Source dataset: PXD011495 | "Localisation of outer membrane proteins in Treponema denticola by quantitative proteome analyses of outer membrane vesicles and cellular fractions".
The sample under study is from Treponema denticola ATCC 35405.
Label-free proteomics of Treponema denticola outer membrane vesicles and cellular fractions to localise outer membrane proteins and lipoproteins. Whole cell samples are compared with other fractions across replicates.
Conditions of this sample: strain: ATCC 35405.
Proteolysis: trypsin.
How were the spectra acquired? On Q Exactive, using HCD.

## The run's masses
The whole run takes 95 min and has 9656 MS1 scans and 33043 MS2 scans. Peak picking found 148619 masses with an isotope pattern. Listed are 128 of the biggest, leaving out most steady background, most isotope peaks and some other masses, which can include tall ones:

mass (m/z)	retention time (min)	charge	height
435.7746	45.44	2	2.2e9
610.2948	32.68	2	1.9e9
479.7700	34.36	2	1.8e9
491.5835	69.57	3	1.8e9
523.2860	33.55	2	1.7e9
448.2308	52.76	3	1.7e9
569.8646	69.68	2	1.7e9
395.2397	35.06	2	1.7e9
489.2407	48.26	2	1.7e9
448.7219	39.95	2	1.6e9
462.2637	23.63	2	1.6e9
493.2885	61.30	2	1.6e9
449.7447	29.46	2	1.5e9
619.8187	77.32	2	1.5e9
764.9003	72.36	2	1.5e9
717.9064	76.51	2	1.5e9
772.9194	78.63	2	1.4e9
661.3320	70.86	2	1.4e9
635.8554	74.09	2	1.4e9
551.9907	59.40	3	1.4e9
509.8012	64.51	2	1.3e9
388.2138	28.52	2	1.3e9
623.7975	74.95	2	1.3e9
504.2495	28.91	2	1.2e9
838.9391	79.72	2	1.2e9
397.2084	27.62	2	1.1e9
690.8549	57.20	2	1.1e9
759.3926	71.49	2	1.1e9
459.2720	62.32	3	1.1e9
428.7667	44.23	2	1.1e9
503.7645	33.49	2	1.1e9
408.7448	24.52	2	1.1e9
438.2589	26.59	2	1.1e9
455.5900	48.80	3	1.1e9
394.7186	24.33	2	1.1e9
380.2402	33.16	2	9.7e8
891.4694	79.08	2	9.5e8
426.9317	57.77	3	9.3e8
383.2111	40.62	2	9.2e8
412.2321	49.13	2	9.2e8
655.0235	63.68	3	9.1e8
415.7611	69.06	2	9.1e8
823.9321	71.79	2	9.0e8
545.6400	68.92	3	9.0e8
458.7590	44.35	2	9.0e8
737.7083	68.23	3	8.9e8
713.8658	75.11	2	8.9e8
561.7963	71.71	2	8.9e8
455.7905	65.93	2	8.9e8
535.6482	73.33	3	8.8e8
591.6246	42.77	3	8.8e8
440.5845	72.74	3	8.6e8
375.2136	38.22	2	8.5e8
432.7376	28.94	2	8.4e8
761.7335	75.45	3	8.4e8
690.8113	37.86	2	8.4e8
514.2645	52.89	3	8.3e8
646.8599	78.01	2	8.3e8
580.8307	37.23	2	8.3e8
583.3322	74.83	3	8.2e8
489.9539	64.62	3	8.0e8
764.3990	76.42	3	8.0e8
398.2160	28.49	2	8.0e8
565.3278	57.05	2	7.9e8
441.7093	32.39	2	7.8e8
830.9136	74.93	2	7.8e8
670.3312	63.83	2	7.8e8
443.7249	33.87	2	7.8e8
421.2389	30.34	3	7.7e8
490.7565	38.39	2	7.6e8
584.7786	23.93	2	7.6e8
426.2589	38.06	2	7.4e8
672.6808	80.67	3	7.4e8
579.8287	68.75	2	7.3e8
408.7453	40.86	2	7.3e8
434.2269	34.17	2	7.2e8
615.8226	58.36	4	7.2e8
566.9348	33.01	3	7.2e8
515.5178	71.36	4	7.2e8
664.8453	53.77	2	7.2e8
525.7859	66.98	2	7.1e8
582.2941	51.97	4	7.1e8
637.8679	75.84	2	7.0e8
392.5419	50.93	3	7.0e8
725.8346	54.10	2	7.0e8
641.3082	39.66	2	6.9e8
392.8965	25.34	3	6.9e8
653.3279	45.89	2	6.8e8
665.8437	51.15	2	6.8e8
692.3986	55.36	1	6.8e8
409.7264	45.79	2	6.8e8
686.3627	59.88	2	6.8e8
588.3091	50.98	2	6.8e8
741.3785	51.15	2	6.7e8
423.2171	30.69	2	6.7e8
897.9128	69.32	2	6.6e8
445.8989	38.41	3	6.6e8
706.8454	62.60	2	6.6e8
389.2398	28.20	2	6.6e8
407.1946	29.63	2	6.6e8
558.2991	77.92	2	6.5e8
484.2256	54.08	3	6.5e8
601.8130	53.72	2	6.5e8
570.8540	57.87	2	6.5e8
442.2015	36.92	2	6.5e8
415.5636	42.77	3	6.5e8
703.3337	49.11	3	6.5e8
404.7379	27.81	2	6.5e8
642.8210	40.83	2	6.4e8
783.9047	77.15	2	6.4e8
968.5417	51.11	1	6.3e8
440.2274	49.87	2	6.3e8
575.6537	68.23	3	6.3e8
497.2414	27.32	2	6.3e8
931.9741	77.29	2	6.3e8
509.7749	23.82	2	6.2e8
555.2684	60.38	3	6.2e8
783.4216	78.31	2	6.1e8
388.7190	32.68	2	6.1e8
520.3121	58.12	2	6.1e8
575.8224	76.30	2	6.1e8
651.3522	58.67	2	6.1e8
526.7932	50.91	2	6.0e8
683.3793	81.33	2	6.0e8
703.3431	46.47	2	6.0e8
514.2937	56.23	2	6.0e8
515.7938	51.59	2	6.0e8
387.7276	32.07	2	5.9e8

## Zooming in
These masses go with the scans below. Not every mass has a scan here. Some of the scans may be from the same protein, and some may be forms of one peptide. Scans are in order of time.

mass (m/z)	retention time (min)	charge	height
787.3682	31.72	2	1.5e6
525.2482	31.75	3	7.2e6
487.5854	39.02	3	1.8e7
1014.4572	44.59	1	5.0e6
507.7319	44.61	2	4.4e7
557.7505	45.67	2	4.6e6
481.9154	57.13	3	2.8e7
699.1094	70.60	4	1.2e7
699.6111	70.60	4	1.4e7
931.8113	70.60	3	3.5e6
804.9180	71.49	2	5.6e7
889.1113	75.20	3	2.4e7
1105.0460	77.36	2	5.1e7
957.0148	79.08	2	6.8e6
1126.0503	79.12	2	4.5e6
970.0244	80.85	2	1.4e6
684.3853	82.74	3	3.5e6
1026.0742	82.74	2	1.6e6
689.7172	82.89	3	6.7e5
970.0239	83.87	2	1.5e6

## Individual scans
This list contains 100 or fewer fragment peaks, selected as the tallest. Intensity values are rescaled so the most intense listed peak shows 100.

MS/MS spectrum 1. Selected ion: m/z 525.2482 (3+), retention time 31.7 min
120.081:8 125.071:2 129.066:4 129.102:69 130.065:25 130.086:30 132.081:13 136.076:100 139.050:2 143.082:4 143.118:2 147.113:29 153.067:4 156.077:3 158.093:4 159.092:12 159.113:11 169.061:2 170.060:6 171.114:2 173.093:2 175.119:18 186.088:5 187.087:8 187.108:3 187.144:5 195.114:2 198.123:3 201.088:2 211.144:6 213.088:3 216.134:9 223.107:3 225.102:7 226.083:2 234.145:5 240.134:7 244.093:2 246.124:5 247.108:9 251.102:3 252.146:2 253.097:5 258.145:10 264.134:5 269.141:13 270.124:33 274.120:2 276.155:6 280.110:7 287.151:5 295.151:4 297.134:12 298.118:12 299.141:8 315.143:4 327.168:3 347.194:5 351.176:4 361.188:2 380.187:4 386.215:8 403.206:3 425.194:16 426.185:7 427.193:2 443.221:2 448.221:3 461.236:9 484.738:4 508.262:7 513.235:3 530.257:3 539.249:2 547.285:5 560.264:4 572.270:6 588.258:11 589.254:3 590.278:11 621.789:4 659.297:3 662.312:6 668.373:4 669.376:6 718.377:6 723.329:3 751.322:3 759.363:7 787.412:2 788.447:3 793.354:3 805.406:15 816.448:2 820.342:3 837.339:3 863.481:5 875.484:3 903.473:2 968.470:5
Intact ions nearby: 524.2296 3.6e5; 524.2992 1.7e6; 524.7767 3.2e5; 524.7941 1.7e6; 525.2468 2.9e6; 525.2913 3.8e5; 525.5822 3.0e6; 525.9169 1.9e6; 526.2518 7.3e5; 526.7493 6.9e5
Best match: QWQYYSKENAEK, probability 99%
Peak annotations:
y1-H2O	129.102
y1-NH3	130.086
immonium Y	136.076
y1	147.113
int. NA-CO	158.093
immonium W	159.092
int. AE-CO	173.093
int. NA	186.088
int. SK-H2O	198.123
int. AE	201.088
int. SK	216.134
int. YS-CO	223.107
int. EN-H2O	226.083
int. EN	244.093
int. YS	251.102
y2-H2O	258.145
y2	276.155
a2	287.151
b2-H2O	297.134
b2-NH3	298.118
b2	315.143
y3	347.194
y6-NH3++	351.176
y7++	403.206
b3-H2O	425.194
y4-H2O	443.221
y4	461.236
y8++	484.738
y5-H2O	572.270
b4-H2O	588.258
y5	590.278
y10-NH3++	621.789
y6	718.377
b5-H2O	751.322
y7	805.406
y8	968.470

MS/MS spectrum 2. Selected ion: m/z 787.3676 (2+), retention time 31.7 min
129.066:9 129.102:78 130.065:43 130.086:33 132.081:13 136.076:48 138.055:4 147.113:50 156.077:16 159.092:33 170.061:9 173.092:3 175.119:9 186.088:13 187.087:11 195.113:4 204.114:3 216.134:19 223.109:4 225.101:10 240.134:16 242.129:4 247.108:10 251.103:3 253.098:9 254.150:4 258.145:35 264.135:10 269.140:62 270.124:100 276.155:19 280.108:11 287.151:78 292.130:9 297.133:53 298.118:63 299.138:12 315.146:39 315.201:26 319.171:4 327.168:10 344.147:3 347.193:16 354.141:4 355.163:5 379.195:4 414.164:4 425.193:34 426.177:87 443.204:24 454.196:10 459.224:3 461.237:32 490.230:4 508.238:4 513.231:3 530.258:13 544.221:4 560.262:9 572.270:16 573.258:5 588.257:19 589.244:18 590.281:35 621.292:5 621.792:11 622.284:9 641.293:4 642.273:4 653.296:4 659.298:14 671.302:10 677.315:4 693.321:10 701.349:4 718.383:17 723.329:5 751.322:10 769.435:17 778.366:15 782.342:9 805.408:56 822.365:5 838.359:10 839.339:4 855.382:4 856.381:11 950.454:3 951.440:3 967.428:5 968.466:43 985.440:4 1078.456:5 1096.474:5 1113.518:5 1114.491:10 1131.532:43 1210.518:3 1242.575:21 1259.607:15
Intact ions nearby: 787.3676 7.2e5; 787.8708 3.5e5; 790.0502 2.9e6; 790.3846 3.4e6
Same neutral mass as scan 1, in a different charge state and at about the same time. Recurring here: scan 1's y1, y2, y3, y4, y5, y6, y7 and y8.
Best match: QWQYYSKENAEK, probability 99%
Peak annotations:
y1-H2O	129.102
y1-NH3	130.086
immonium Y	136.076
y1	147.113
immonium W	159.092
int. NA	186.088
int. SK	216.134
int. YS-CO	223.109
int. YS	251.103
y2-H2O	258.145
int. QY-CO	264.135
y2	276.155
a2	287.151
int. QY	292.130
b2-H2O	297.133
b2-NH3	298.118
b2	315.146
y3	347.193
int. YSK	379.195
int. YYS	414.164
b3-H2O	425.193
b3-NH3	426.177
b3	443.204
int. SKEN	459.224
y4	461.237
int. YSKE	508.238
y5-H2O	572.270
y5-NH3	573.258
b4-H2O	588.257
b4-NH3	589.244
y5	590.281
y10-H2O++	621.292
y10-NH3++	621.792
y6-NH3	701.349
y6	718.383
y11++	723.329
b5-H2O	751.322
precursor-H2O++	778.366
y7	805.408
b6-H2O	838.359
b6-NH3	839.339
y8-H2O	950.454
y8-NH3	951.440
b7-NH3	967.428
y8	968.466
b8-NH3	1096.474
b8	1113.518
y9-NH3	1114.491
y9	1131.532
b9-NH3	1210.518
y10-NH3	1242.575
y10	1259.607

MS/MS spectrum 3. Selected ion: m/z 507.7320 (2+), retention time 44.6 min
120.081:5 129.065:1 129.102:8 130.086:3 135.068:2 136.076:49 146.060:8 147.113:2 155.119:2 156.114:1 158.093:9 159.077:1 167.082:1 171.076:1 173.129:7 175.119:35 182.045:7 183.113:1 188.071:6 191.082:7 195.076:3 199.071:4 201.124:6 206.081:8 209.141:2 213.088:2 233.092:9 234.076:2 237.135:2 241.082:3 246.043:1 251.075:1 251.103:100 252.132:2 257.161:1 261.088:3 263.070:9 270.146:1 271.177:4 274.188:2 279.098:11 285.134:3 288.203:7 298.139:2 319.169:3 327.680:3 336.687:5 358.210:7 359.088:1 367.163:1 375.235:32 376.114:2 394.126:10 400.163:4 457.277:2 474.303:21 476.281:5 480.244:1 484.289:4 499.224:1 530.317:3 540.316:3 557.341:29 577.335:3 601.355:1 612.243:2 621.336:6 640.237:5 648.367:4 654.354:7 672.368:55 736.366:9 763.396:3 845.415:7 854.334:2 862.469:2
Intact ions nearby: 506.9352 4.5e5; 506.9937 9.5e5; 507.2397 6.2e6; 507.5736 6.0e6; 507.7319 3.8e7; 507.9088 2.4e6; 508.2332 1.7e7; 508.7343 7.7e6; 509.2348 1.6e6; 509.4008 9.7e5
Best match: DYDM[+15.9949]VSLR, probability 99%
Peak annotations:
immonium Y	136.076
y1-NH3	158.093
int. SL-CO	173.129
y1	175.119
int. SL-H2O	183.113
int. SL	201.124
a2	251.103
b2-H2O	261.088
int. DM[+15.9949]	263.070
y2-NH3	271.177
b2	279.098
y2	288.203
y3-NH3	358.210
y3	375.235
b3-H2O	376.114
b3	394.126
y4-NH3	457.277
y4	474.303
precursor-NH3++	499.224
y5-CH4SO	557.341
y5	621.336
y6-CH4SO	672.368
y6	736.366
Likely interfering peptide: EEDFHVDATTTVR [z=3] - y2 274.188, y4 476.281, y6 648.367, y7 763.396, y8 862.469

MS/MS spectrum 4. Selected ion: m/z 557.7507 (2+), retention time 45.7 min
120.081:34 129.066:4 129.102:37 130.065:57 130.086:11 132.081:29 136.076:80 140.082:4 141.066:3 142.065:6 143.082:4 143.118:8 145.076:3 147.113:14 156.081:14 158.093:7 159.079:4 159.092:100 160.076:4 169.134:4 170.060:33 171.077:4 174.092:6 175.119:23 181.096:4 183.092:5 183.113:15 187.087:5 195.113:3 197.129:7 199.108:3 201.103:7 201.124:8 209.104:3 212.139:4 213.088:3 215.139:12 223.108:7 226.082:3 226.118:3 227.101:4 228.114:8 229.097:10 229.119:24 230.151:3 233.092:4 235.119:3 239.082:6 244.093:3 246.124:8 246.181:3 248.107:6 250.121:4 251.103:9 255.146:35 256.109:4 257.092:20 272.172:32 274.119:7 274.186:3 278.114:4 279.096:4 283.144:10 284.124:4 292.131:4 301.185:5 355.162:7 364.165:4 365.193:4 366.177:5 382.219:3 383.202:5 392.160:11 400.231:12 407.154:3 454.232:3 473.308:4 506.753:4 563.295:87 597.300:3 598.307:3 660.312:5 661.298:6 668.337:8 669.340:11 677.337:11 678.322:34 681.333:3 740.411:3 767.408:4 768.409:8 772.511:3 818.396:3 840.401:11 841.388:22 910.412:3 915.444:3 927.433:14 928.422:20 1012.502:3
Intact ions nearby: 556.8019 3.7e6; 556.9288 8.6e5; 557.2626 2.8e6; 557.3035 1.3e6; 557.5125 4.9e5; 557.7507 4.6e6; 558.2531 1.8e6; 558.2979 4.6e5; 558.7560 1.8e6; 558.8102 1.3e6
Best match: WSYN[+0.9840]YQPR, probability 99%
Peak annotations:
immonium Y	136.076
y1-NH3	158.093
immonium W	159.092
y1	175.119
int. SY-CO	223.108
int. QP	226.118
int. SY-H2O	233.092
a2	246.124
int. SY	251.103
y2-NH3	255.146
b2-H2O	256.109
y2	272.172
b2	274.119
int. YN[+0.9840]	279.096
int. YQ	292.131
y3-H2O	382.219
y3-NH3	383.202
y3	400.231
int. N[+0.9840]YQ	407.154
y4	563.295
y5-NH3	661.298
y5	678.322
y6	841.388
y7-H2O	910.412
y7	928.422

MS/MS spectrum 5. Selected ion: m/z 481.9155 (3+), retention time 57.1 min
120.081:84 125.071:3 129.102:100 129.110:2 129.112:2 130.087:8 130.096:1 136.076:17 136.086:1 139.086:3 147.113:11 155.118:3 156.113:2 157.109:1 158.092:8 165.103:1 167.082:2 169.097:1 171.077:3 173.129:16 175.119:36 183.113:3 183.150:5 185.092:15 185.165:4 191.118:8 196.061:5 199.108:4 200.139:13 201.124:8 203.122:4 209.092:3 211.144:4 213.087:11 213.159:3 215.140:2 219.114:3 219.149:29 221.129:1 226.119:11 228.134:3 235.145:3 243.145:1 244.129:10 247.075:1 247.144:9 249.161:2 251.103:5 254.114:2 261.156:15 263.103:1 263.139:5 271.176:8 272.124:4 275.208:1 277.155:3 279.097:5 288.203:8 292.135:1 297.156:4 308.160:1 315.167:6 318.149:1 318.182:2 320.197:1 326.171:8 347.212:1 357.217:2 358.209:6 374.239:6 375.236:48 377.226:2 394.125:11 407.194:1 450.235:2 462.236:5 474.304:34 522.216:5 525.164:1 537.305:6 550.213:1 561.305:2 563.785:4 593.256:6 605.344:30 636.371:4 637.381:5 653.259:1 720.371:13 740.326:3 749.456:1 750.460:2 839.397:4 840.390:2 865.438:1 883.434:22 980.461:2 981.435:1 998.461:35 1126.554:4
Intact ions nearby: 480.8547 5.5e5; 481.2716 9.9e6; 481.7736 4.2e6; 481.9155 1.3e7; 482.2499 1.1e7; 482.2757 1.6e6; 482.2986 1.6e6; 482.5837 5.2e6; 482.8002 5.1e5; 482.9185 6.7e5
Against scan 3, this peptide measures about 429.28 Da heavier. Shared peaks include scan 3's y1, y2, y3 and y4.
Best match: VFAKDYDMVSLR, probability 99%
Peak annotations:
immonium F	120.081
immonium R	129.112
immonium Y	136.076
y1-H2O	157.109
y1-NH3	158.092
int. SL-CO	173.129
y1	175.119
int. SL-H2O	183.113
int. FA-CO	191.118
int. AK	200.139
int. SL	201.124
int. FA	219.114
a2	219.149
int. KD	244.129
int. DM	247.075
b2	247.144
int. DY-CO	251.103
y2-NH3	271.176
int. DY	279.097
y2	288.203
int. AKD	315.167
int. MVS	318.149
b3	318.182
y3-NH3	358.209
y3	375.236
int. DYD	394.125
int. KDY	407.194
int. FAKD	462.236
y4	474.304
int. KDYD	522.216
int. DYDM	525.164
b5	561.305
y9++	563.785
y5	605.344
y6	720.371
b7	839.397
y7	883.434
y8-NH3	981.435
y8	998.461
y9	1126.554

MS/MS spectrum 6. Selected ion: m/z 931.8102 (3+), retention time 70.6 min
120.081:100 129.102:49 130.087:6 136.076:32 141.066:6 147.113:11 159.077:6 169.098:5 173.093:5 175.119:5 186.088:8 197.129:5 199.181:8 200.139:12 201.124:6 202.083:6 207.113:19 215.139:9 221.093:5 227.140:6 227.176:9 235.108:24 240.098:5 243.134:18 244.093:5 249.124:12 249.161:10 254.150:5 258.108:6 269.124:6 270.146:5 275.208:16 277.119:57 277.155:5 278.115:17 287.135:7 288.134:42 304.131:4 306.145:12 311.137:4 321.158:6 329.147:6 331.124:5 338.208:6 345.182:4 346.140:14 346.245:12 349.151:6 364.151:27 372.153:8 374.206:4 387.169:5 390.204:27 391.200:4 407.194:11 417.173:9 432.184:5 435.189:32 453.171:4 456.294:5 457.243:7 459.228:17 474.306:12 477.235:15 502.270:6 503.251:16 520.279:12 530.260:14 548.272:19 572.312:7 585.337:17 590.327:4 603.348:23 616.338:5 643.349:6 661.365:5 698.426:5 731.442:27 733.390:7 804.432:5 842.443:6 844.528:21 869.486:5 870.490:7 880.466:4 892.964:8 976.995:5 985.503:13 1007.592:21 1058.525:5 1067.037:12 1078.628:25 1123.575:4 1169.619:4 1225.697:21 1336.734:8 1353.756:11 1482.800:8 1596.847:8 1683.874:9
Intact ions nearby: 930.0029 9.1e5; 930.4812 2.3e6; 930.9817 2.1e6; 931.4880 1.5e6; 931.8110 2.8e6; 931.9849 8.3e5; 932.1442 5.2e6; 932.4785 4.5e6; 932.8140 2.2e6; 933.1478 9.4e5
Best match: ASFELLYGGATSNEQFAYLKEQAKK, probability 99%
Peak annotations:
immonium F	120.081
y1-H2O	129.102
y1-NH3	130.087
immonium Y	136.076
b2-H2O	141.066
y1	147.113
b2	159.077
int. AT	173.093
int. GGA	186.088
int. LL-CO	199.181
int. AK	200.139
int. SN	202.083
int. SF-CO	207.113
int. EL-CO	215.139
int. YG	221.093
int. LL	227.176
int. SF	235.108
int. EQ-H2O	240.098
int. EL	243.134
int. NE	244.093
int. FE-CO	249.124
int. LY-CO	249.161
int. EQ	258.108
y2	275.208
int. FE	277.119
int. LY	277.155
int. YGG	278.115
int. GGAT	287.135
b3-H2O	288.134
b3	306.145
int. EQA-H2O	311.137
int. EQA	329.147
int. SNE	331.124
int. SFE-H2O	346.140
y3	346.245
int. YGGA	349.151
int. SFE	364.151
int. NEQ	372.153
int. FEL	390.204
int. LYGG	391.200
a4	407.194
b4-H2O	417.173
b4	435.189
y4-H2O	456.294
int. KEQA	457.243
y4	474.306
int. SFEL	477.235
a5	520.279
b5-H2O	530.260
b5	548.272
y5-H2O	585.337
y5	603.348
b6-H2O	643.349
y6	731.442
y12-NH3++	733.390
y14++	842.443
y7	844.528
y15++	892.964
y18-NH3++	976.995
y18++	985.503
y8	1007.592
y19-NH3++	1058.525
y19++	1067.037
y9	1078.628
y20++	1123.575
y10	1225.697
y11-NH3	1336.734
y11	1353.756
y12	1482.800
y13	1596.847
y14	1683.874

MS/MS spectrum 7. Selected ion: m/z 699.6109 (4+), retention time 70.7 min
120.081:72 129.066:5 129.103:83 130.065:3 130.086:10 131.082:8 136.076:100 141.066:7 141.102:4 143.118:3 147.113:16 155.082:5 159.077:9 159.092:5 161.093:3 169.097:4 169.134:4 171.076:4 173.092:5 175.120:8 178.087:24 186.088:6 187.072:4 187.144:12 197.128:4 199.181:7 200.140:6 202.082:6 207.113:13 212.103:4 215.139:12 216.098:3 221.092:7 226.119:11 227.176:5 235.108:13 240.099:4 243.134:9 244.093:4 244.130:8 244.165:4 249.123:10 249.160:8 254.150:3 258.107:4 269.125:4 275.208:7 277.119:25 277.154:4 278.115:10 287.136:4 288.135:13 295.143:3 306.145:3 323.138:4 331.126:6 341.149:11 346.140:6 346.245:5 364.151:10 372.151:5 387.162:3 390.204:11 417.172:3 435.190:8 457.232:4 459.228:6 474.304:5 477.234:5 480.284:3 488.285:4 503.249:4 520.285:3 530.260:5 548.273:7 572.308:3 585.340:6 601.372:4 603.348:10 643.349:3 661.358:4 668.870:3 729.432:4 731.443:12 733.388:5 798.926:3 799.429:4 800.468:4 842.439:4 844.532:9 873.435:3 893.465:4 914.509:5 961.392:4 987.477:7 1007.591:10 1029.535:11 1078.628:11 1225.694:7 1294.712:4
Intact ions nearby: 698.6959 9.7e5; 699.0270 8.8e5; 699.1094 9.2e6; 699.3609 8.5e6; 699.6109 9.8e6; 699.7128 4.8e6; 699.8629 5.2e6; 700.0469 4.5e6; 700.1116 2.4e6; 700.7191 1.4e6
Best match: ASFELLYGGATSNEQFAYLKEQAKK selected as M+2, probability 99%
Peak annotations:
immonium F	120.081
int. GA	129.066
y1-H2O	129.103
y1-NH3	130.086
a2	131.082
immonium Y	136.076
b2-H2O	141.066
y1	147.113
int. AT-H2O	155.082
b2	159.077
int. AT	173.092
int. GGA	186.088
int. LL-CO	199.181
int. AK	200.140
int. SN	202.082
int. SF-CO	207.113
int. EL-CO	215.139
int. NE-CO	216.098
int. YG	221.092
int. LL	227.176
int. SF	235.108
int. EQ-H2O	240.099
int. EL	243.134
int. NE	244.093
int. FE-CO	249.123
int. LY-CO	249.160
int. EQ	258.107
y2	275.208
int. FE	277.119
int. LY	277.154
int. YGG	278.115
int. GGAT	287.136
b3-H2O	288.135
b3	306.145
int. SNE	331.126
int. SFE-H2O	346.140
y3	346.245
int. SFE	364.151
int. NEQ	372.151
int. FEL	390.204
b4	435.190
y4	474.304
int. SFEL	477.234
b5-H2O	530.260
b5	548.273
y5-H2O	585.340
y5	603.348
b6-H2O	643.349
b6	661.358
y11-NH3++	668.870
y6	731.443
y12-NH3++	733.388
y13++	798.926
y13++ iso1	799.429
y14++	842.439
y7	844.532
y8	1007.591
y9	1078.628
y10	1225.694

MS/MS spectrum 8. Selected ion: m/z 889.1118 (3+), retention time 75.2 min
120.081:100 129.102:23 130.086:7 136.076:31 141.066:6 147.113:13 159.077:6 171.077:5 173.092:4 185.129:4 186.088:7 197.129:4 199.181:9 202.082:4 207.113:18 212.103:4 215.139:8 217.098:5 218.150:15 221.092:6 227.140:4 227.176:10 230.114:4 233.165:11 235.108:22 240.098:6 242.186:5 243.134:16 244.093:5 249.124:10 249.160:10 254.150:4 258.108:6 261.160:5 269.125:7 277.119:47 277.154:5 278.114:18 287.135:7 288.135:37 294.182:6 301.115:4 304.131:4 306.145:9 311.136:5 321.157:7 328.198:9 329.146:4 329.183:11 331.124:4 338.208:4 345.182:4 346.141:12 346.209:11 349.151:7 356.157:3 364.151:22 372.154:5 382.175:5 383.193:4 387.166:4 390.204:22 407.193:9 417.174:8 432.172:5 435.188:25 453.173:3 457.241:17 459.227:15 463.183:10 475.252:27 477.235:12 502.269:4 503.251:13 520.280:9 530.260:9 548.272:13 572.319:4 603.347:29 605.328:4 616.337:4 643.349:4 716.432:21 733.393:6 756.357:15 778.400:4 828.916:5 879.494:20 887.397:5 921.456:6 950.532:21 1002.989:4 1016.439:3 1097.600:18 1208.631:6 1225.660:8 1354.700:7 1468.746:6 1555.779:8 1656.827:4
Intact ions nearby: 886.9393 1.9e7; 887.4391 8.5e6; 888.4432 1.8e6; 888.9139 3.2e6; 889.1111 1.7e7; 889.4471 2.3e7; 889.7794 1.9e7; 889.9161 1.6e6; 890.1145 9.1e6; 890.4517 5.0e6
Compared with scan 6, this peptide measures about 128.10 Da lighter. The peaks in common include that scan's b2, b3, b4, b5 and y1. Shifted by that mass: scan 6's y3 to 218.150 (y2 here), y4 to 346.209 (y3 here), y5 to 475.252 (y4 here), y6 to 603.347 (y5 here), y7 to 716.432 (y6 here).
Best match: ASFELLYGGATSNEQFAYLKEQAK, probability 99%
Peak annotations:
immonium F	120.081
y1-H2O	129.102
y1-NH3	130.086
immonium Y	136.076
b2-H2O	141.066
y1	147.113
b2	159.077
int. AT	173.092
int. GGA	186.088
int. LL-CO	199.181
int. SN	202.082
int. SF-CO	207.113
int. GAT-H2O	212.103
int. EL-CO	215.139
int. SF-H2O	217.098
y2	218.150
int. YG	221.092
int. LL	227.176
int. GAT	230.114
int. SF	235.108
int. EQ-H2O	240.098
int. LK	242.186
int. EL	243.134
int. NE	244.093
int. FE-CO	249.124
int. LY-CO	249.160
int. EQ	258.108
int. FE	277.119
int. LY	277.154
int. YGG	278.114
int. GGAT	287.135
b3-H2O	288.135
b3	306.145
int. EQA-H2O	311.136
y3-H2O	328.198
int. EQA	329.146
y3-NH3	329.183
int. SNE	331.124
int. SFE-H2O	346.141
y3	346.209
int. YGGA	349.151
int. SFE	364.151
int. NEQ	372.154
int. FAY	382.175
int. FEL	390.204
a4	407.193
b4-H2O	417.174
int. TSNE	432.172
b4	435.188
y4-H2O	457.241
y4	475.252
int. SFEL	477.235
a5	520.280
b5-H2O	530.260
b5	548.272
y5	603.347
b6-H2O	643.349
y6	716.432
y14++	828.916
y7	879.494
y17++	921.456
y8	950.532
y18++	1002.989
y9	1097.600
y10-NH3	1208.631
y10	1225.660
y11	1354.700
y12	1468.746
y13	1555.779
y14	1656.827

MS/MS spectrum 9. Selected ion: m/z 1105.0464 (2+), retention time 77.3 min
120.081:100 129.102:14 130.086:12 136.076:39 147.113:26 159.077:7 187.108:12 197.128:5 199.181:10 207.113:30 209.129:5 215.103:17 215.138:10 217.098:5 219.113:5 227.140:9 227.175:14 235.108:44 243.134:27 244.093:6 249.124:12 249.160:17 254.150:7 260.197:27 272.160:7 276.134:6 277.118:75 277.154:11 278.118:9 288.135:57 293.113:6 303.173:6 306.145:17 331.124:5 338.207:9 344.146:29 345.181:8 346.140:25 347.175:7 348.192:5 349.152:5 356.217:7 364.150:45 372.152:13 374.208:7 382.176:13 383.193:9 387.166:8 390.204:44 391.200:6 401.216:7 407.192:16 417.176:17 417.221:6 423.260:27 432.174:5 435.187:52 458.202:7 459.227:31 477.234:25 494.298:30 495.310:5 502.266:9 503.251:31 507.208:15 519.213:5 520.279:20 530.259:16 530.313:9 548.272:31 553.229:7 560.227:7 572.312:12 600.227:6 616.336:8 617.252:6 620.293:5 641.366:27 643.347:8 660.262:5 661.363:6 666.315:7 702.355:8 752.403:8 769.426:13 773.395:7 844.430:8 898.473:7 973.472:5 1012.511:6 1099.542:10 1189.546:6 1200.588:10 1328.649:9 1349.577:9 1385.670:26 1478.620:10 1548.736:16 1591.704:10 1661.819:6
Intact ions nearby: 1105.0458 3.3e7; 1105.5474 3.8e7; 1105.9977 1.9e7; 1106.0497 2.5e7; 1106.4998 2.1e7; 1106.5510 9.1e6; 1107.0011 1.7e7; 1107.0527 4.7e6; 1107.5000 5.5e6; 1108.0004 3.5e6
Against scan 8, this peptide measures about 456.24 Da lighter. The peaks in common include scan 8's b2, b3, b4, b5 and y1. Shifted by that mass: that scan's y6 to 260.197 (y2 here), y7 to 423.260 (y3 here), y8 to 494.298 (y4 here), y9 to 641.366 (y5 here), y10 to 769.426 (y6 here).
Best match: ASFELLYGGATSNEQFAYLK, probability 99%
Peak annotations:
immonium F	120.081
y1-H2O	129.102
y1-NH3	130.086
immonium Y	136.076
y1	147.113
b2	159.077
y2	260.197
b3-H2O	288.135
b3	306.145
int. SNE	331.124
int. ELL-H2O	338.207
int. SFE-H2O	346.140
int. AYL	348.192
int. YGGA	349.152
int. ELL	356.217
int. SFE	364.150
int. NEQ	372.152
int. FAY	382.176
int. FEL	390.204
int. LYGG	391.200
a4	407.192
b4-H2O	417.176
y3	423.260
int. TSNE	432.174
b4	435.187
int. SFEL	477.234
y4	494.298
a5	520.279
b5-H2O	530.259
b5	548.272
y5	641.366
b6-H2O	643.347
y6-NH3	752.403
y6	769.426
y7	898.473
y8	1012.511
y9	1099.542
y10	1200.588
y12	1328.649
y13	1385.670
y14	1548.736
y15	1661.819
Likely interfering peptide: DVEYIIEC[+57.0215]SEEAAGDINQR [z=2] - b2 215.103, b3 344.146, y3 417.221, b4 507.208, b5 620.293, y6 702.355, y7 773.395, y8 844.430, y9 973.472, y11 1189.546, y12 1349.577, y13 1478.620, y14 1591.704

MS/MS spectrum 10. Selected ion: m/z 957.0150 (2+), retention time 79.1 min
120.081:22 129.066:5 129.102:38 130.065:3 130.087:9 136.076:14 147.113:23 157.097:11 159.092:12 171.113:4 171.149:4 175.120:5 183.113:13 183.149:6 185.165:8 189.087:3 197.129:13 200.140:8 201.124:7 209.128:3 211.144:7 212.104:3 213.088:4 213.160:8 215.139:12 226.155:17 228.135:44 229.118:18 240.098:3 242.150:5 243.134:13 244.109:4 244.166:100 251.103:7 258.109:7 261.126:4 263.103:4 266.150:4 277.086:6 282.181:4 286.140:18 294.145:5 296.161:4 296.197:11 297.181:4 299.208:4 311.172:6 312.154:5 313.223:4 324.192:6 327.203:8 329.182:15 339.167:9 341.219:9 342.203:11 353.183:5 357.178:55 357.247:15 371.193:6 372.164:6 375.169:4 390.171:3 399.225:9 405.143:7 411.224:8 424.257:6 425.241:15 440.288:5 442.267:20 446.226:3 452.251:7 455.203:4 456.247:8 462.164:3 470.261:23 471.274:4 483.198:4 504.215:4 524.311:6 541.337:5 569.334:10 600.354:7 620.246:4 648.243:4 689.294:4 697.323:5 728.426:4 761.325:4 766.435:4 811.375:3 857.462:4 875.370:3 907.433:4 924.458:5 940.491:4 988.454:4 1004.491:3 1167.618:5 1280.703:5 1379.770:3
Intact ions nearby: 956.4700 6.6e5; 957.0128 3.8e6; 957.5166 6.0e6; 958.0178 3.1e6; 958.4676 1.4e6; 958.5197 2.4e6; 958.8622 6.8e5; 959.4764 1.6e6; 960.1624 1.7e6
Best match: AGVEIVLNLM[+15.9949]EQGWIPK, probability 99%
Peak annotations:
b2	129.066
y1-H2O	129.102
y1-NH3	130.087
y1	147.113
immonium W	159.092
a3	200.140
y2-H2O	226.155
b3	228.135
y2	244.166
int. GVE	286.140
int. VEI-H2O	324.192
int. VLN	327.203
a4	329.182
b4-H2O	339.167
int. LNL	341.219
int. VEI	342.203
b4	357.178
y3	357.247
int. QGW	372.164
int. NLM[+15.9949]	375.169
int. LM[+15.9949]E	390.171
int. GVEI	399.225
int. M[+15.9949]EQ	405.143
int. IVLN	440.288
a5	442.267
b5-H2O	452.251
int. M[+15.9949]EQG	462.164
b5	470.261
int. NLM[+15.9949]E	504.215
a6	541.337
b6	569.334
y5	600.354
y8-CH4SO	940.491
y8	1004.491
b11-H2O	1167.618
y11-CH4SO	1280.703
y12-CH4SO	1379.770

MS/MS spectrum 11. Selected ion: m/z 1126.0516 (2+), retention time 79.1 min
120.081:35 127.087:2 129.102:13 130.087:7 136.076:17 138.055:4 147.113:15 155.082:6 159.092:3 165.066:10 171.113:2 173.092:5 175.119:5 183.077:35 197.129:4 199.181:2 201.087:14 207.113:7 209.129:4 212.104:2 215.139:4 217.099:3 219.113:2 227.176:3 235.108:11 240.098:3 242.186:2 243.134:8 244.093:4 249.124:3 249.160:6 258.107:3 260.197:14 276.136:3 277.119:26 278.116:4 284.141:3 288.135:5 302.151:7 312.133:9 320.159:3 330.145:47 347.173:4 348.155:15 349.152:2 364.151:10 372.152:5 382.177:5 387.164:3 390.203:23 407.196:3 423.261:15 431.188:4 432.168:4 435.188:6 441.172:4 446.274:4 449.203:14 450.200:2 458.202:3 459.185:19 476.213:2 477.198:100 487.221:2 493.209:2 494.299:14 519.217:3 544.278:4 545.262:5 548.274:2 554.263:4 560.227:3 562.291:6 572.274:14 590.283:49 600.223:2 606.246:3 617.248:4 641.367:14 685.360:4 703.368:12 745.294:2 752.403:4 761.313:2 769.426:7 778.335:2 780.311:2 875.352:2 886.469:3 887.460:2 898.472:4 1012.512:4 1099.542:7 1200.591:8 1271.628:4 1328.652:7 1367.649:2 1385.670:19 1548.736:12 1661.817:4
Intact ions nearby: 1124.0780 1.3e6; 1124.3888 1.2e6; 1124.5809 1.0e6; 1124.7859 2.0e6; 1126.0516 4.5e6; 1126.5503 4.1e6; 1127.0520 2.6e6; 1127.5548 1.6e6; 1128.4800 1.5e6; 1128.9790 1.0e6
Compared with scan 9, the neutral mass is about 42.01 Da heavier. Recurring here: scan 9's y7, y8, y9, y10, y12, y13, y14 and y15. Moved by the same mass: that scan's b2 to 201.087, b3 to 348.155, b4 to 477.198, b5 to 590.283.
Best match: [+42.0106]-ASFELLYGGATSNEQFAYLK, probability 90%
Peak annotations:
immonium F	120.081
y1-H2O	129.102
y1-NH3	130.087
immonium Y	136.076
y1	147.113
a2	173.092
b2-H2O	183.077
int. LL-CO	199.181
b2	201.087
int. SF-CO	207.113
int. EL-CO	215.139
int. SF-H2O	217.099
int. FA	219.113
int. LL	227.176
int. SF	235.108
int. EQ-H2O	240.098
y2-H2O	242.186
int. EL	243.134
int. NE	244.093
int. FE-CO	249.124
int. EQ	258.107
y2	260.197
int. QF	276.136
int. FE	277.119
int. YGG	278.116
a3	320.159
b3-H2O	330.145
int. QFA	347.173
b3	348.155
int. YGGA	349.152
int. SFE	364.151
int. NEQ	372.152
int. FAY	382.177
int. FEL	390.203
y3	423.261
a4	449.203
b4-H2O	459.185
int. EQFA	476.213
b4	477.198
y4	494.299
int. NEQF	519.217
a5	562.291
b5-H2O	572.274
b5	590.283
y5	641.367
b6-H2O	685.360
b6	703.368
y6-NH3	752.403
y6	769.426
y7	898.472
y8	1012.512
y9	1099.542
y10	1200.591
y11	1271.628
y12	1328.652
y13	1385.670
y14	1548.736
y15	1661.817

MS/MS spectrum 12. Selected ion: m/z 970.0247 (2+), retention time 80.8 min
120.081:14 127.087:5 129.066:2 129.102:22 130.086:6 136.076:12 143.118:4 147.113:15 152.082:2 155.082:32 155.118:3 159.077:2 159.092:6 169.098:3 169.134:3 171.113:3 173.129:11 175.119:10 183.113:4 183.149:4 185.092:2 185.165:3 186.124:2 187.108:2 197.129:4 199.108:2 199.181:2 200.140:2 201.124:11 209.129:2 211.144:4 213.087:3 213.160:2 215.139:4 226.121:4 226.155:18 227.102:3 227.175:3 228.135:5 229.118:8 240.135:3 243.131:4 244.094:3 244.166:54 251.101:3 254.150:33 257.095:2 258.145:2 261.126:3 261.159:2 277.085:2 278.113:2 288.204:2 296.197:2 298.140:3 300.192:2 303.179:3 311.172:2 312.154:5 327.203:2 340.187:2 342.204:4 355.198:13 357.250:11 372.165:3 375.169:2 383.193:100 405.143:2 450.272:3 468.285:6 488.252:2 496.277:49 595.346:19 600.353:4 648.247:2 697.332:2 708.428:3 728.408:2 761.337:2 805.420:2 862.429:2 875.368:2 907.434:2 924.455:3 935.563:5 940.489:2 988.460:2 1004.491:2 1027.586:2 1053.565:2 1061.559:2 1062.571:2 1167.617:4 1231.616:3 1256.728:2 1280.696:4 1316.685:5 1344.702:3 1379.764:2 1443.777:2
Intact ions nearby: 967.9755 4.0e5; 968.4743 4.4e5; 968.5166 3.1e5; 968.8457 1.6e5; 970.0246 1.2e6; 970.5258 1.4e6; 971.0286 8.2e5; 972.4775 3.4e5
Compared with scan 10, this peptide measures about 26.02 Da heavier. Shared peaks include that scan's y1, y2, y3, y5 and y8. Moved by the same mass: scan 10's b2 to 155.082, b3 to 254.150, b4 to 383.193, b5 to 496.277, b6 to 595.346.
Best match: [+26.0157]-AGVEIVLNLM[+15.9949]EQGWIPK, probability 90%
Peak annotations:
a2	127.087
y1-H2O	129.102
y1-NH3	130.086
y1	147.113
b2	155.082
immonium W	159.092
int. IP-CO	183.149
int. IV-CO	185.165
int. LN-CO	200.140
int. VE-CO	201.124
int. IP	211.144
int. IV	213.160
a3	226.155
int. LN	228.135
int. VE	229.118
y2	244.166
b3	254.150
int. LM[+15.9949]	261.126
int. M[+15.9949]E	277.085
int. VLN	327.203
int. VEI	342.204
a4	355.198
y3	357.250
int. QGW	372.165
int. NLM[+15.9949]	375.169
b4	383.193
int. M[+15.9949]EQ	405.143
a5	468.285
int. LNLM[+15.9949]	488.252
b5	496.277
b6	595.346
y5	600.353
b7	708.428
y6	728.408
b9	935.563
y8-CH4SO	940.489
y8	1004.491
y10-CH4SO	1167.617
y10	1231.616
y11-CH4SO	1280.696
y11	1344.702
y12-CH4SO	1379.764
y12	1443.777

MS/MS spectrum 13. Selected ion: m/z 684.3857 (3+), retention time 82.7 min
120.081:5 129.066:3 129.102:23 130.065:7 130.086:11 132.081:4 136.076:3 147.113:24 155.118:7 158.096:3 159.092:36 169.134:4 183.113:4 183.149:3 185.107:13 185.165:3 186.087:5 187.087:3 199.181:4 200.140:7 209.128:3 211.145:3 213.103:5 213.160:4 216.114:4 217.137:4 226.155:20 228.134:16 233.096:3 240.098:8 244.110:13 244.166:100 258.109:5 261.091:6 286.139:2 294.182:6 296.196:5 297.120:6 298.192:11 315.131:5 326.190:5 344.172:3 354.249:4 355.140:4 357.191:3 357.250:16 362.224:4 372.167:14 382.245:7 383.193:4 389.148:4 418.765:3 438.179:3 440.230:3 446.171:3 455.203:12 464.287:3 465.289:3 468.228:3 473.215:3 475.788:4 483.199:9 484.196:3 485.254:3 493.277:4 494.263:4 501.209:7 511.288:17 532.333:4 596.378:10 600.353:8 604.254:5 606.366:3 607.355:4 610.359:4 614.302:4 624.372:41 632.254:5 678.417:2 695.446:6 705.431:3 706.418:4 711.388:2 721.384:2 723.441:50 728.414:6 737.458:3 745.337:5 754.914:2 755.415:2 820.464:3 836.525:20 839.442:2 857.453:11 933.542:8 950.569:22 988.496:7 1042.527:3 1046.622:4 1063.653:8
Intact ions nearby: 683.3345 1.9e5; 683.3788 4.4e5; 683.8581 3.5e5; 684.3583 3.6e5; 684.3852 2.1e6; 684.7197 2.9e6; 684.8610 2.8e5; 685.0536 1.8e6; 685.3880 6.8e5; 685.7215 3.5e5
Compared with scan 12, the neutral mass is about 112.10 Da heavier. The peaks in common include that scan's y1, y2, y3, y5 and y6.
Best match: [+26.0157]-KAGVEIVLNLMEQGWIPK, probability 55%
Peak annotations:
int. AG	129.066
y1-H2O	129.102
y1-NH3	130.086
y1	147.113
b1	155.118
immonium W	159.092
b4-NH3++	183.113
int. IP-CO	183.149
int. IV-CO	185.165
int. QG	186.087
int. LN-CO	200.140
b2-NH3	209.128
int. IP	211.145
int. IV	213.160
int. GW-CO	216.114
b2	226.155
int. LN	228.134
int. ME-CO	233.096
int. EQ-H2O	240.098
int. GW	244.110
y2	244.166
int. EQ	258.109
int. ME	261.091
int. GVE	286.139
int. EQG-H2O	297.120
int. EQG	315.131
a4	354.249
int. GWI	357.191
y3	357.250
b7++	362.224
int. QGW	372.167
b4	382.245
int. MEQ	389.148
b8++	418.765
int. MEQG	446.171
b9++	475.788
int. QGWI	485.254
b5-H2O	493.277
b5-NH3	494.263
int. EQGW	501.209
b5	511.288
b10++	532.333
a6	596.378
y5	600.353
b6-H2O	606.366
b6	624.372
a7	695.446
b7-H2O	705.431
b7-NH3	706.418
y6-NH3	711.388
b7	723.441
y6	728.414
b14++	754.914
b14++ iso1	755.415
b8	836.525
y7-H2O	839.442
y7	857.453
b9-NH3	933.542
b9	950.569
y8	988.496
b10-NH3	1046.622
b10	1063.653

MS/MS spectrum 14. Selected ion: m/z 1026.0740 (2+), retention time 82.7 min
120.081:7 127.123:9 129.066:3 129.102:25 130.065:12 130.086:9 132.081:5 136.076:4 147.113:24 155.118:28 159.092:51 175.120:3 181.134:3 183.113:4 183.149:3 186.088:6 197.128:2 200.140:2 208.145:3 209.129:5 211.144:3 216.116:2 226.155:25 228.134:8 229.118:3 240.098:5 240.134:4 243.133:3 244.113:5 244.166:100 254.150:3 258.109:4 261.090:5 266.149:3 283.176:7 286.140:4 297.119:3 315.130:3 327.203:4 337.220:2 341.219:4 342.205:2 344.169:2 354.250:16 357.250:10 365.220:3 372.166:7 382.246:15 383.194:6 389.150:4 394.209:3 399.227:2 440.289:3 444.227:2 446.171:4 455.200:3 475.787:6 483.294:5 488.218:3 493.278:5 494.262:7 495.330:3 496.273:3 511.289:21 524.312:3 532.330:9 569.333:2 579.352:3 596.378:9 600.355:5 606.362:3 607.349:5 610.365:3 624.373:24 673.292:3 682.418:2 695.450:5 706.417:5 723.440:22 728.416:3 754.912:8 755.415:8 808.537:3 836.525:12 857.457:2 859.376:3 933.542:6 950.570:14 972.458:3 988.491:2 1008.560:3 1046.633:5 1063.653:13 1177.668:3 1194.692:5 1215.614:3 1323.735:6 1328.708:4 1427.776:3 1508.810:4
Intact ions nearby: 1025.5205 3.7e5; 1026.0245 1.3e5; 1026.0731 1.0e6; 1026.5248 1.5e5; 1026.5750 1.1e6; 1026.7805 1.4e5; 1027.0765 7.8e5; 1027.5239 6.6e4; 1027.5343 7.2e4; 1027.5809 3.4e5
Compared with scan 12, the neutral mass is about 112.10 Da heavier. Shared peaks include that scan's y1, y2, y3, y5 and y6.
Best match: [+26.0157]-KAGVEIVLNLMEQGWIPK, probability 85%
Peak annotations:
a1	127.123
int. AG	129.066
y1-H2O	129.102
y1-NH3	130.086
y1	147.113
b1	155.118
immonium W	159.092
int. IP-CO	183.149
int. QG	186.088
int. LN-CO	200.140
b2-H2O	208.145
b2-NH3	209.129
int. IP	211.144
b2	226.155
int. LN	228.134
int. VE	229.118
int. EQ-H2O	240.098
int. EI	243.133
y2	244.166
int. EQ	258.109
int. ME	261.090
b3-NH3	266.149
b3	283.176
int. GVE	286.140
int. EQG-H2O	297.119
int. EQG	315.130
int. VLN	327.203
int. LNL	341.219
int. VEI	342.205
a4	354.250
y3	357.250
b4-NH3	365.220
int. QGW	372.166
b4	382.246
int. MEQ	389.150
int. GVEI	399.227
int. IVLN	440.289
int. MEQG	446.171
b9++	475.787
a5	483.294
int. NLME	488.218
b5-H2O	493.278
b5-NH3	494.262
b5	511.289
b10++	532.330
a6	596.378
y5	600.355
b6-H2O	606.362
b6-NH3	607.349
b6	624.373
a7	695.450
b7-NH3	706.417
b7	723.440
y6	728.416
b14++	754.912
b14++ iso1	755.415
b8	836.525
y7	857.457
b9-NH3	933.542
b9	950.570
y8	988.491
b10-NH3	1046.633
b10	1063.653
b11-NH3	1177.668
b11	1194.692
y10	1215.614
b12	1323.735
y11	1328.708
y12	1427.776
b14	1508.810

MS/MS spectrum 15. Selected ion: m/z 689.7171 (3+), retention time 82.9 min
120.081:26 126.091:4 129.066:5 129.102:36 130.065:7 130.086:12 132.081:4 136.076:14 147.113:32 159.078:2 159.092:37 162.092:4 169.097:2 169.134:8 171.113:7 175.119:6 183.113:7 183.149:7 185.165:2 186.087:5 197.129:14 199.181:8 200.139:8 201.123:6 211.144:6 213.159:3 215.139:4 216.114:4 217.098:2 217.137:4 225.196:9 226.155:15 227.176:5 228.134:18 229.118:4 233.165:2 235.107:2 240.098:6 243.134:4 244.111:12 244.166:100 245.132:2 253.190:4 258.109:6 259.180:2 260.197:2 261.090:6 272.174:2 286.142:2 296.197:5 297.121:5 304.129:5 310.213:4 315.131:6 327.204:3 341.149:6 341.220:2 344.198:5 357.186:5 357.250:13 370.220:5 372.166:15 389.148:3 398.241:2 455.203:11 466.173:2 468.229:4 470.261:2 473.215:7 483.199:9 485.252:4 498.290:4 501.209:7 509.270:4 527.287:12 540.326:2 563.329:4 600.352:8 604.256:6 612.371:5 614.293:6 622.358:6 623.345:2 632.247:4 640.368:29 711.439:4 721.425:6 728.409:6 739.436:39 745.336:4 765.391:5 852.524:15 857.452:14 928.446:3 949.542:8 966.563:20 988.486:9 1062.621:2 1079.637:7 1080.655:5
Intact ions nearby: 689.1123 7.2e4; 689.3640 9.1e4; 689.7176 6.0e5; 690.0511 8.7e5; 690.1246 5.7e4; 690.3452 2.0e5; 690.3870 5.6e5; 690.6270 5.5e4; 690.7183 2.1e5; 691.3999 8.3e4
Best match: [+42.0106]-KAGVEIVLNLMEQGWIPK, probability 30%
Peak annotations:
int. AG	129.066
y1-H2O	129.102
y1-NH3	130.086
y1	147.113
immonium W	159.092
b1	171.113
int. IP-CO	183.149
int. IV-CO	185.165
int. QG	186.087
int. LN-CO	200.139
int. VE-CO	201.123
int. IP	211.144
int. IV	213.159
int. EI-CO	215.139
int. LM-CO	217.137
y2-H2O	226.155
int. LN	228.134
int. VE	229.118
int. EQ-H2O	240.098
int. EI	243.134
y2	244.166
int. LM	245.132
int. EQ	258.109
int. ME	261.090
int. GVE	286.142
int. EQG-H2O	297.121
int. EQG	315.131
int. VLN	327.204
int. LNL	341.220
y3	357.250
b7++	370.220
int. QGW	372.166
int. MEQ	389.148
b4	398.241
int. QGWI	485.252
int. EQGW	501.209
b5-H2O	509.270
b5	527.287
b10++	540.326
y5	600.352
a6	612.371
b6-H2O	622.358
b6-NH3	623.345
b6	640.368
a7	711.439
b7-H2O	721.425
y6	728.409
b7	739.436
b8	852.524
y7	857.452
b9-NH3	949.542
b9	966.563
y8	988.486
b10-NH3	1062.621
b10	1079.637

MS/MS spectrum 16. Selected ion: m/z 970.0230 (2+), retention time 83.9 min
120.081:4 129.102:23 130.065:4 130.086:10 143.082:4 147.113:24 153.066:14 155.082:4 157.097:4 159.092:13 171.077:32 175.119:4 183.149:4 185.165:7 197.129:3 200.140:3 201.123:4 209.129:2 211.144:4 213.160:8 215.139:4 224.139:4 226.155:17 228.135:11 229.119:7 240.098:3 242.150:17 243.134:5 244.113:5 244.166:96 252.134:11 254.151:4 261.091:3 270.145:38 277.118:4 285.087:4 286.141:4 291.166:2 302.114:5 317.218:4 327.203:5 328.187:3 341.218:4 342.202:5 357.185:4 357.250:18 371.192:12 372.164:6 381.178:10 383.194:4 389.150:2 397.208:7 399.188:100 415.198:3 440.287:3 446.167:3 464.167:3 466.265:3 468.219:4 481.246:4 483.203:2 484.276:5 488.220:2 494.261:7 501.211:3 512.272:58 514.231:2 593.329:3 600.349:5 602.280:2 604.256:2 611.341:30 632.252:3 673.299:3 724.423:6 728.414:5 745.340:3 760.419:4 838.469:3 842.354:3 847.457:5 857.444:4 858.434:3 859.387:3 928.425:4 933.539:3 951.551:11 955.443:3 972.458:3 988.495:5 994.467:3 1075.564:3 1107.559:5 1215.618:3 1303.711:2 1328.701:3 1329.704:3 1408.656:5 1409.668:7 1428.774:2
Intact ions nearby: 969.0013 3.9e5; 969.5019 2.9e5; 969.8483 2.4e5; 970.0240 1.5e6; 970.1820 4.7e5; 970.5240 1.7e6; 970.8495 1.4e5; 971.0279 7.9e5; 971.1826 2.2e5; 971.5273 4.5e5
Against scan 10, this peptide measures about 26.02 Da heavier. The peaks in common include scan 10's y1, y2, y3 and y5.
Best match: [+42.0106]-AGVEIVLNLMEQGWIPK, probability 90%
Peak annotations:
y1-H2O	129.102
y1-NH3	130.086
a2	143.082
y1	147.113
b2-H2O	153.066
int. GV	157.097
immonium W	159.092
b2	171.077
int. IP-CO	183.149
int. IV-CO	185.165
int. LN-CO	200.140
int. VE-CO	201.123
int. IP	211.144
int. IV	213.160
int. EI-CO	215.139
y2-H2O	226.155
int. LN	228.135
int. VE	229.119
a3	242.150
int. EI	243.134
y2	244.166
b3-H2O	252.134
int. ME	261.091
b3	270.145
int. GVE	286.141
int. VLN	327.203
int. LNL	341.218
int. VEI	342.202
y3	357.250
a4	371.192
int. QGW	372.164
b4-H2O	381.178
int. MEQ	389.150
b4	399.188
int. IVLN	440.287
int. MEQG	446.167
a5	484.276
int. NLME	488.220
b5-H2O	494.261
int. EQGW	501.211
b5	512.272
b6-H2O	593.329
y5	600.349
b6	611.341
b7	724.423
y6	728.414
b8	838.469
y7	857.444
b9-H2O	933.539
b9	951.551
y8	988.495
y10	1215.618
y11	1328.701
y11 iso1	1329.704

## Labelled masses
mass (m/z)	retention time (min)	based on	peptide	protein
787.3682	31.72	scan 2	QWQYYSKENAEK	Oligopeptide/dipeptide ABC transporter, periplasmic peptide-binding protein, putative (Q73P15)
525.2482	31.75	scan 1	QWQYYSKENAEK	Oligopeptide/dipeptide ABC transporter, periplasmic peptide-binding protein, putative (Q73P15)
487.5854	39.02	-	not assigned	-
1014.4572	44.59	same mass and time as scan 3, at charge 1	DYDM[+15.9949]VSLR	Oligopeptide/dipeptide ABC transporter, periplasmic peptide-binding protein, putative (Q73P15)
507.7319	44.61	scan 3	DYDM[+15.9949]VSLR	Oligopeptide/dipeptide ABC transporter, periplasmic peptide-binding protein, putative (Q73P15)
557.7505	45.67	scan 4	WSYN[+0.9840]YQPR	Oligopeptide/dipeptide ABC transporter, periplasmic peptide-binding protein, putative (Q73P15)
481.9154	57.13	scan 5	VFAKDYDMVSLR	Oligopeptide/dipeptide ABC transporter, periplasmic peptide-binding protein, putative (Q73P15)
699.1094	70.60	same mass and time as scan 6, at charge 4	ASFELLYGGATSNEQFAYLKEQAKK	Oligopeptide/dipeptide ABC transporter, periplasmic peptide-binding protein, putative (Q73P15)
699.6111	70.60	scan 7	ASFELLYGGATSNEQFAYLKEQAKK selected as M+2	Oligopeptide/dipeptide ABC transporter, periplasmic peptide-binding protein, putative (Q73P15)
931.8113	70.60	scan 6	ASFELLYGGATSNEQFAYLKEQAKK	Oligopeptide/dipeptide ABC transporter, periplasmic peptide-binding protein, putative (Q73P15)
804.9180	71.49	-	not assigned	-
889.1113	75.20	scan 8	ASFELLYGGATSNEQFAYLKEQAK	Oligopeptide/dipeptide ABC transporter, periplasmic peptide-binding protein, putative (Q73P15)
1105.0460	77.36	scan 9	ASFELLYGGATSNEQFAYLK	Oligopeptide/dipeptide ABC transporter, periplasmic peptide-binding protein, putative (Q73P15)
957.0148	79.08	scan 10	AGVEIVLNLM[+15.9949]EQGWIPK	Oligopeptide/dipeptide ABC transporter, periplasmic peptide-binding protein, putative (Q73P15)
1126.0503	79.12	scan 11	[+42.0106]-ASFELLYGGATSNEQFAYLK	Oligopeptide/dipeptide ABC transporter, periplasmic peptide-binding protein, putative (Q73P15)
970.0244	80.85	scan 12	[+26.0157]-AGVEIVLNLM[+15.9949]EQGWIPK	Oligopeptide/dipeptide ABC transporter, periplasmic peptide-binding protein, putative (Q73P15)
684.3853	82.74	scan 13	[+26.0157]-KAGVEIVLNLMEQGWIPK (uncertain)	Oligopeptide/dipeptide ABC transporter, periplasmic peptide-binding protein, putative (Q73P15), if the peptide is right
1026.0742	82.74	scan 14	[+26.0157]-KAGVEIVLNLMEQGWIPK	Oligopeptide/dipeptide ABC transporter, periplasmic peptide-binding protein, putative (Q73P15)
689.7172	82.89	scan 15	[+42.0106]-KAGVEIVLNLMEQGWIPK (only a guess)	Oligopeptide/dipeptide ABC transporter, periplasmic peptide-binding protein, putative (Q73P15), if the peptide is right
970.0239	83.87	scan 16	[+42.0106]-AGVEIVLNLMEQGWIPK	Oligopeptide/dipeptide ABC transporter, periplasmic peptide-binding protein, putative (Q73P15)

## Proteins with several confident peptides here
- Scans 1, 2, 3, 4, 5, 6, 7, 8, 9, 10, 11, 12, 14 and 16: 9 peptides of Oligopeptide/dipeptide ABC transporter, periplasmic peptide-binding protein, putative (TDE_0985, Q73P15). These scans cover residues 451-524 of its 645 residues. Scans 13 and 15 may belong here too.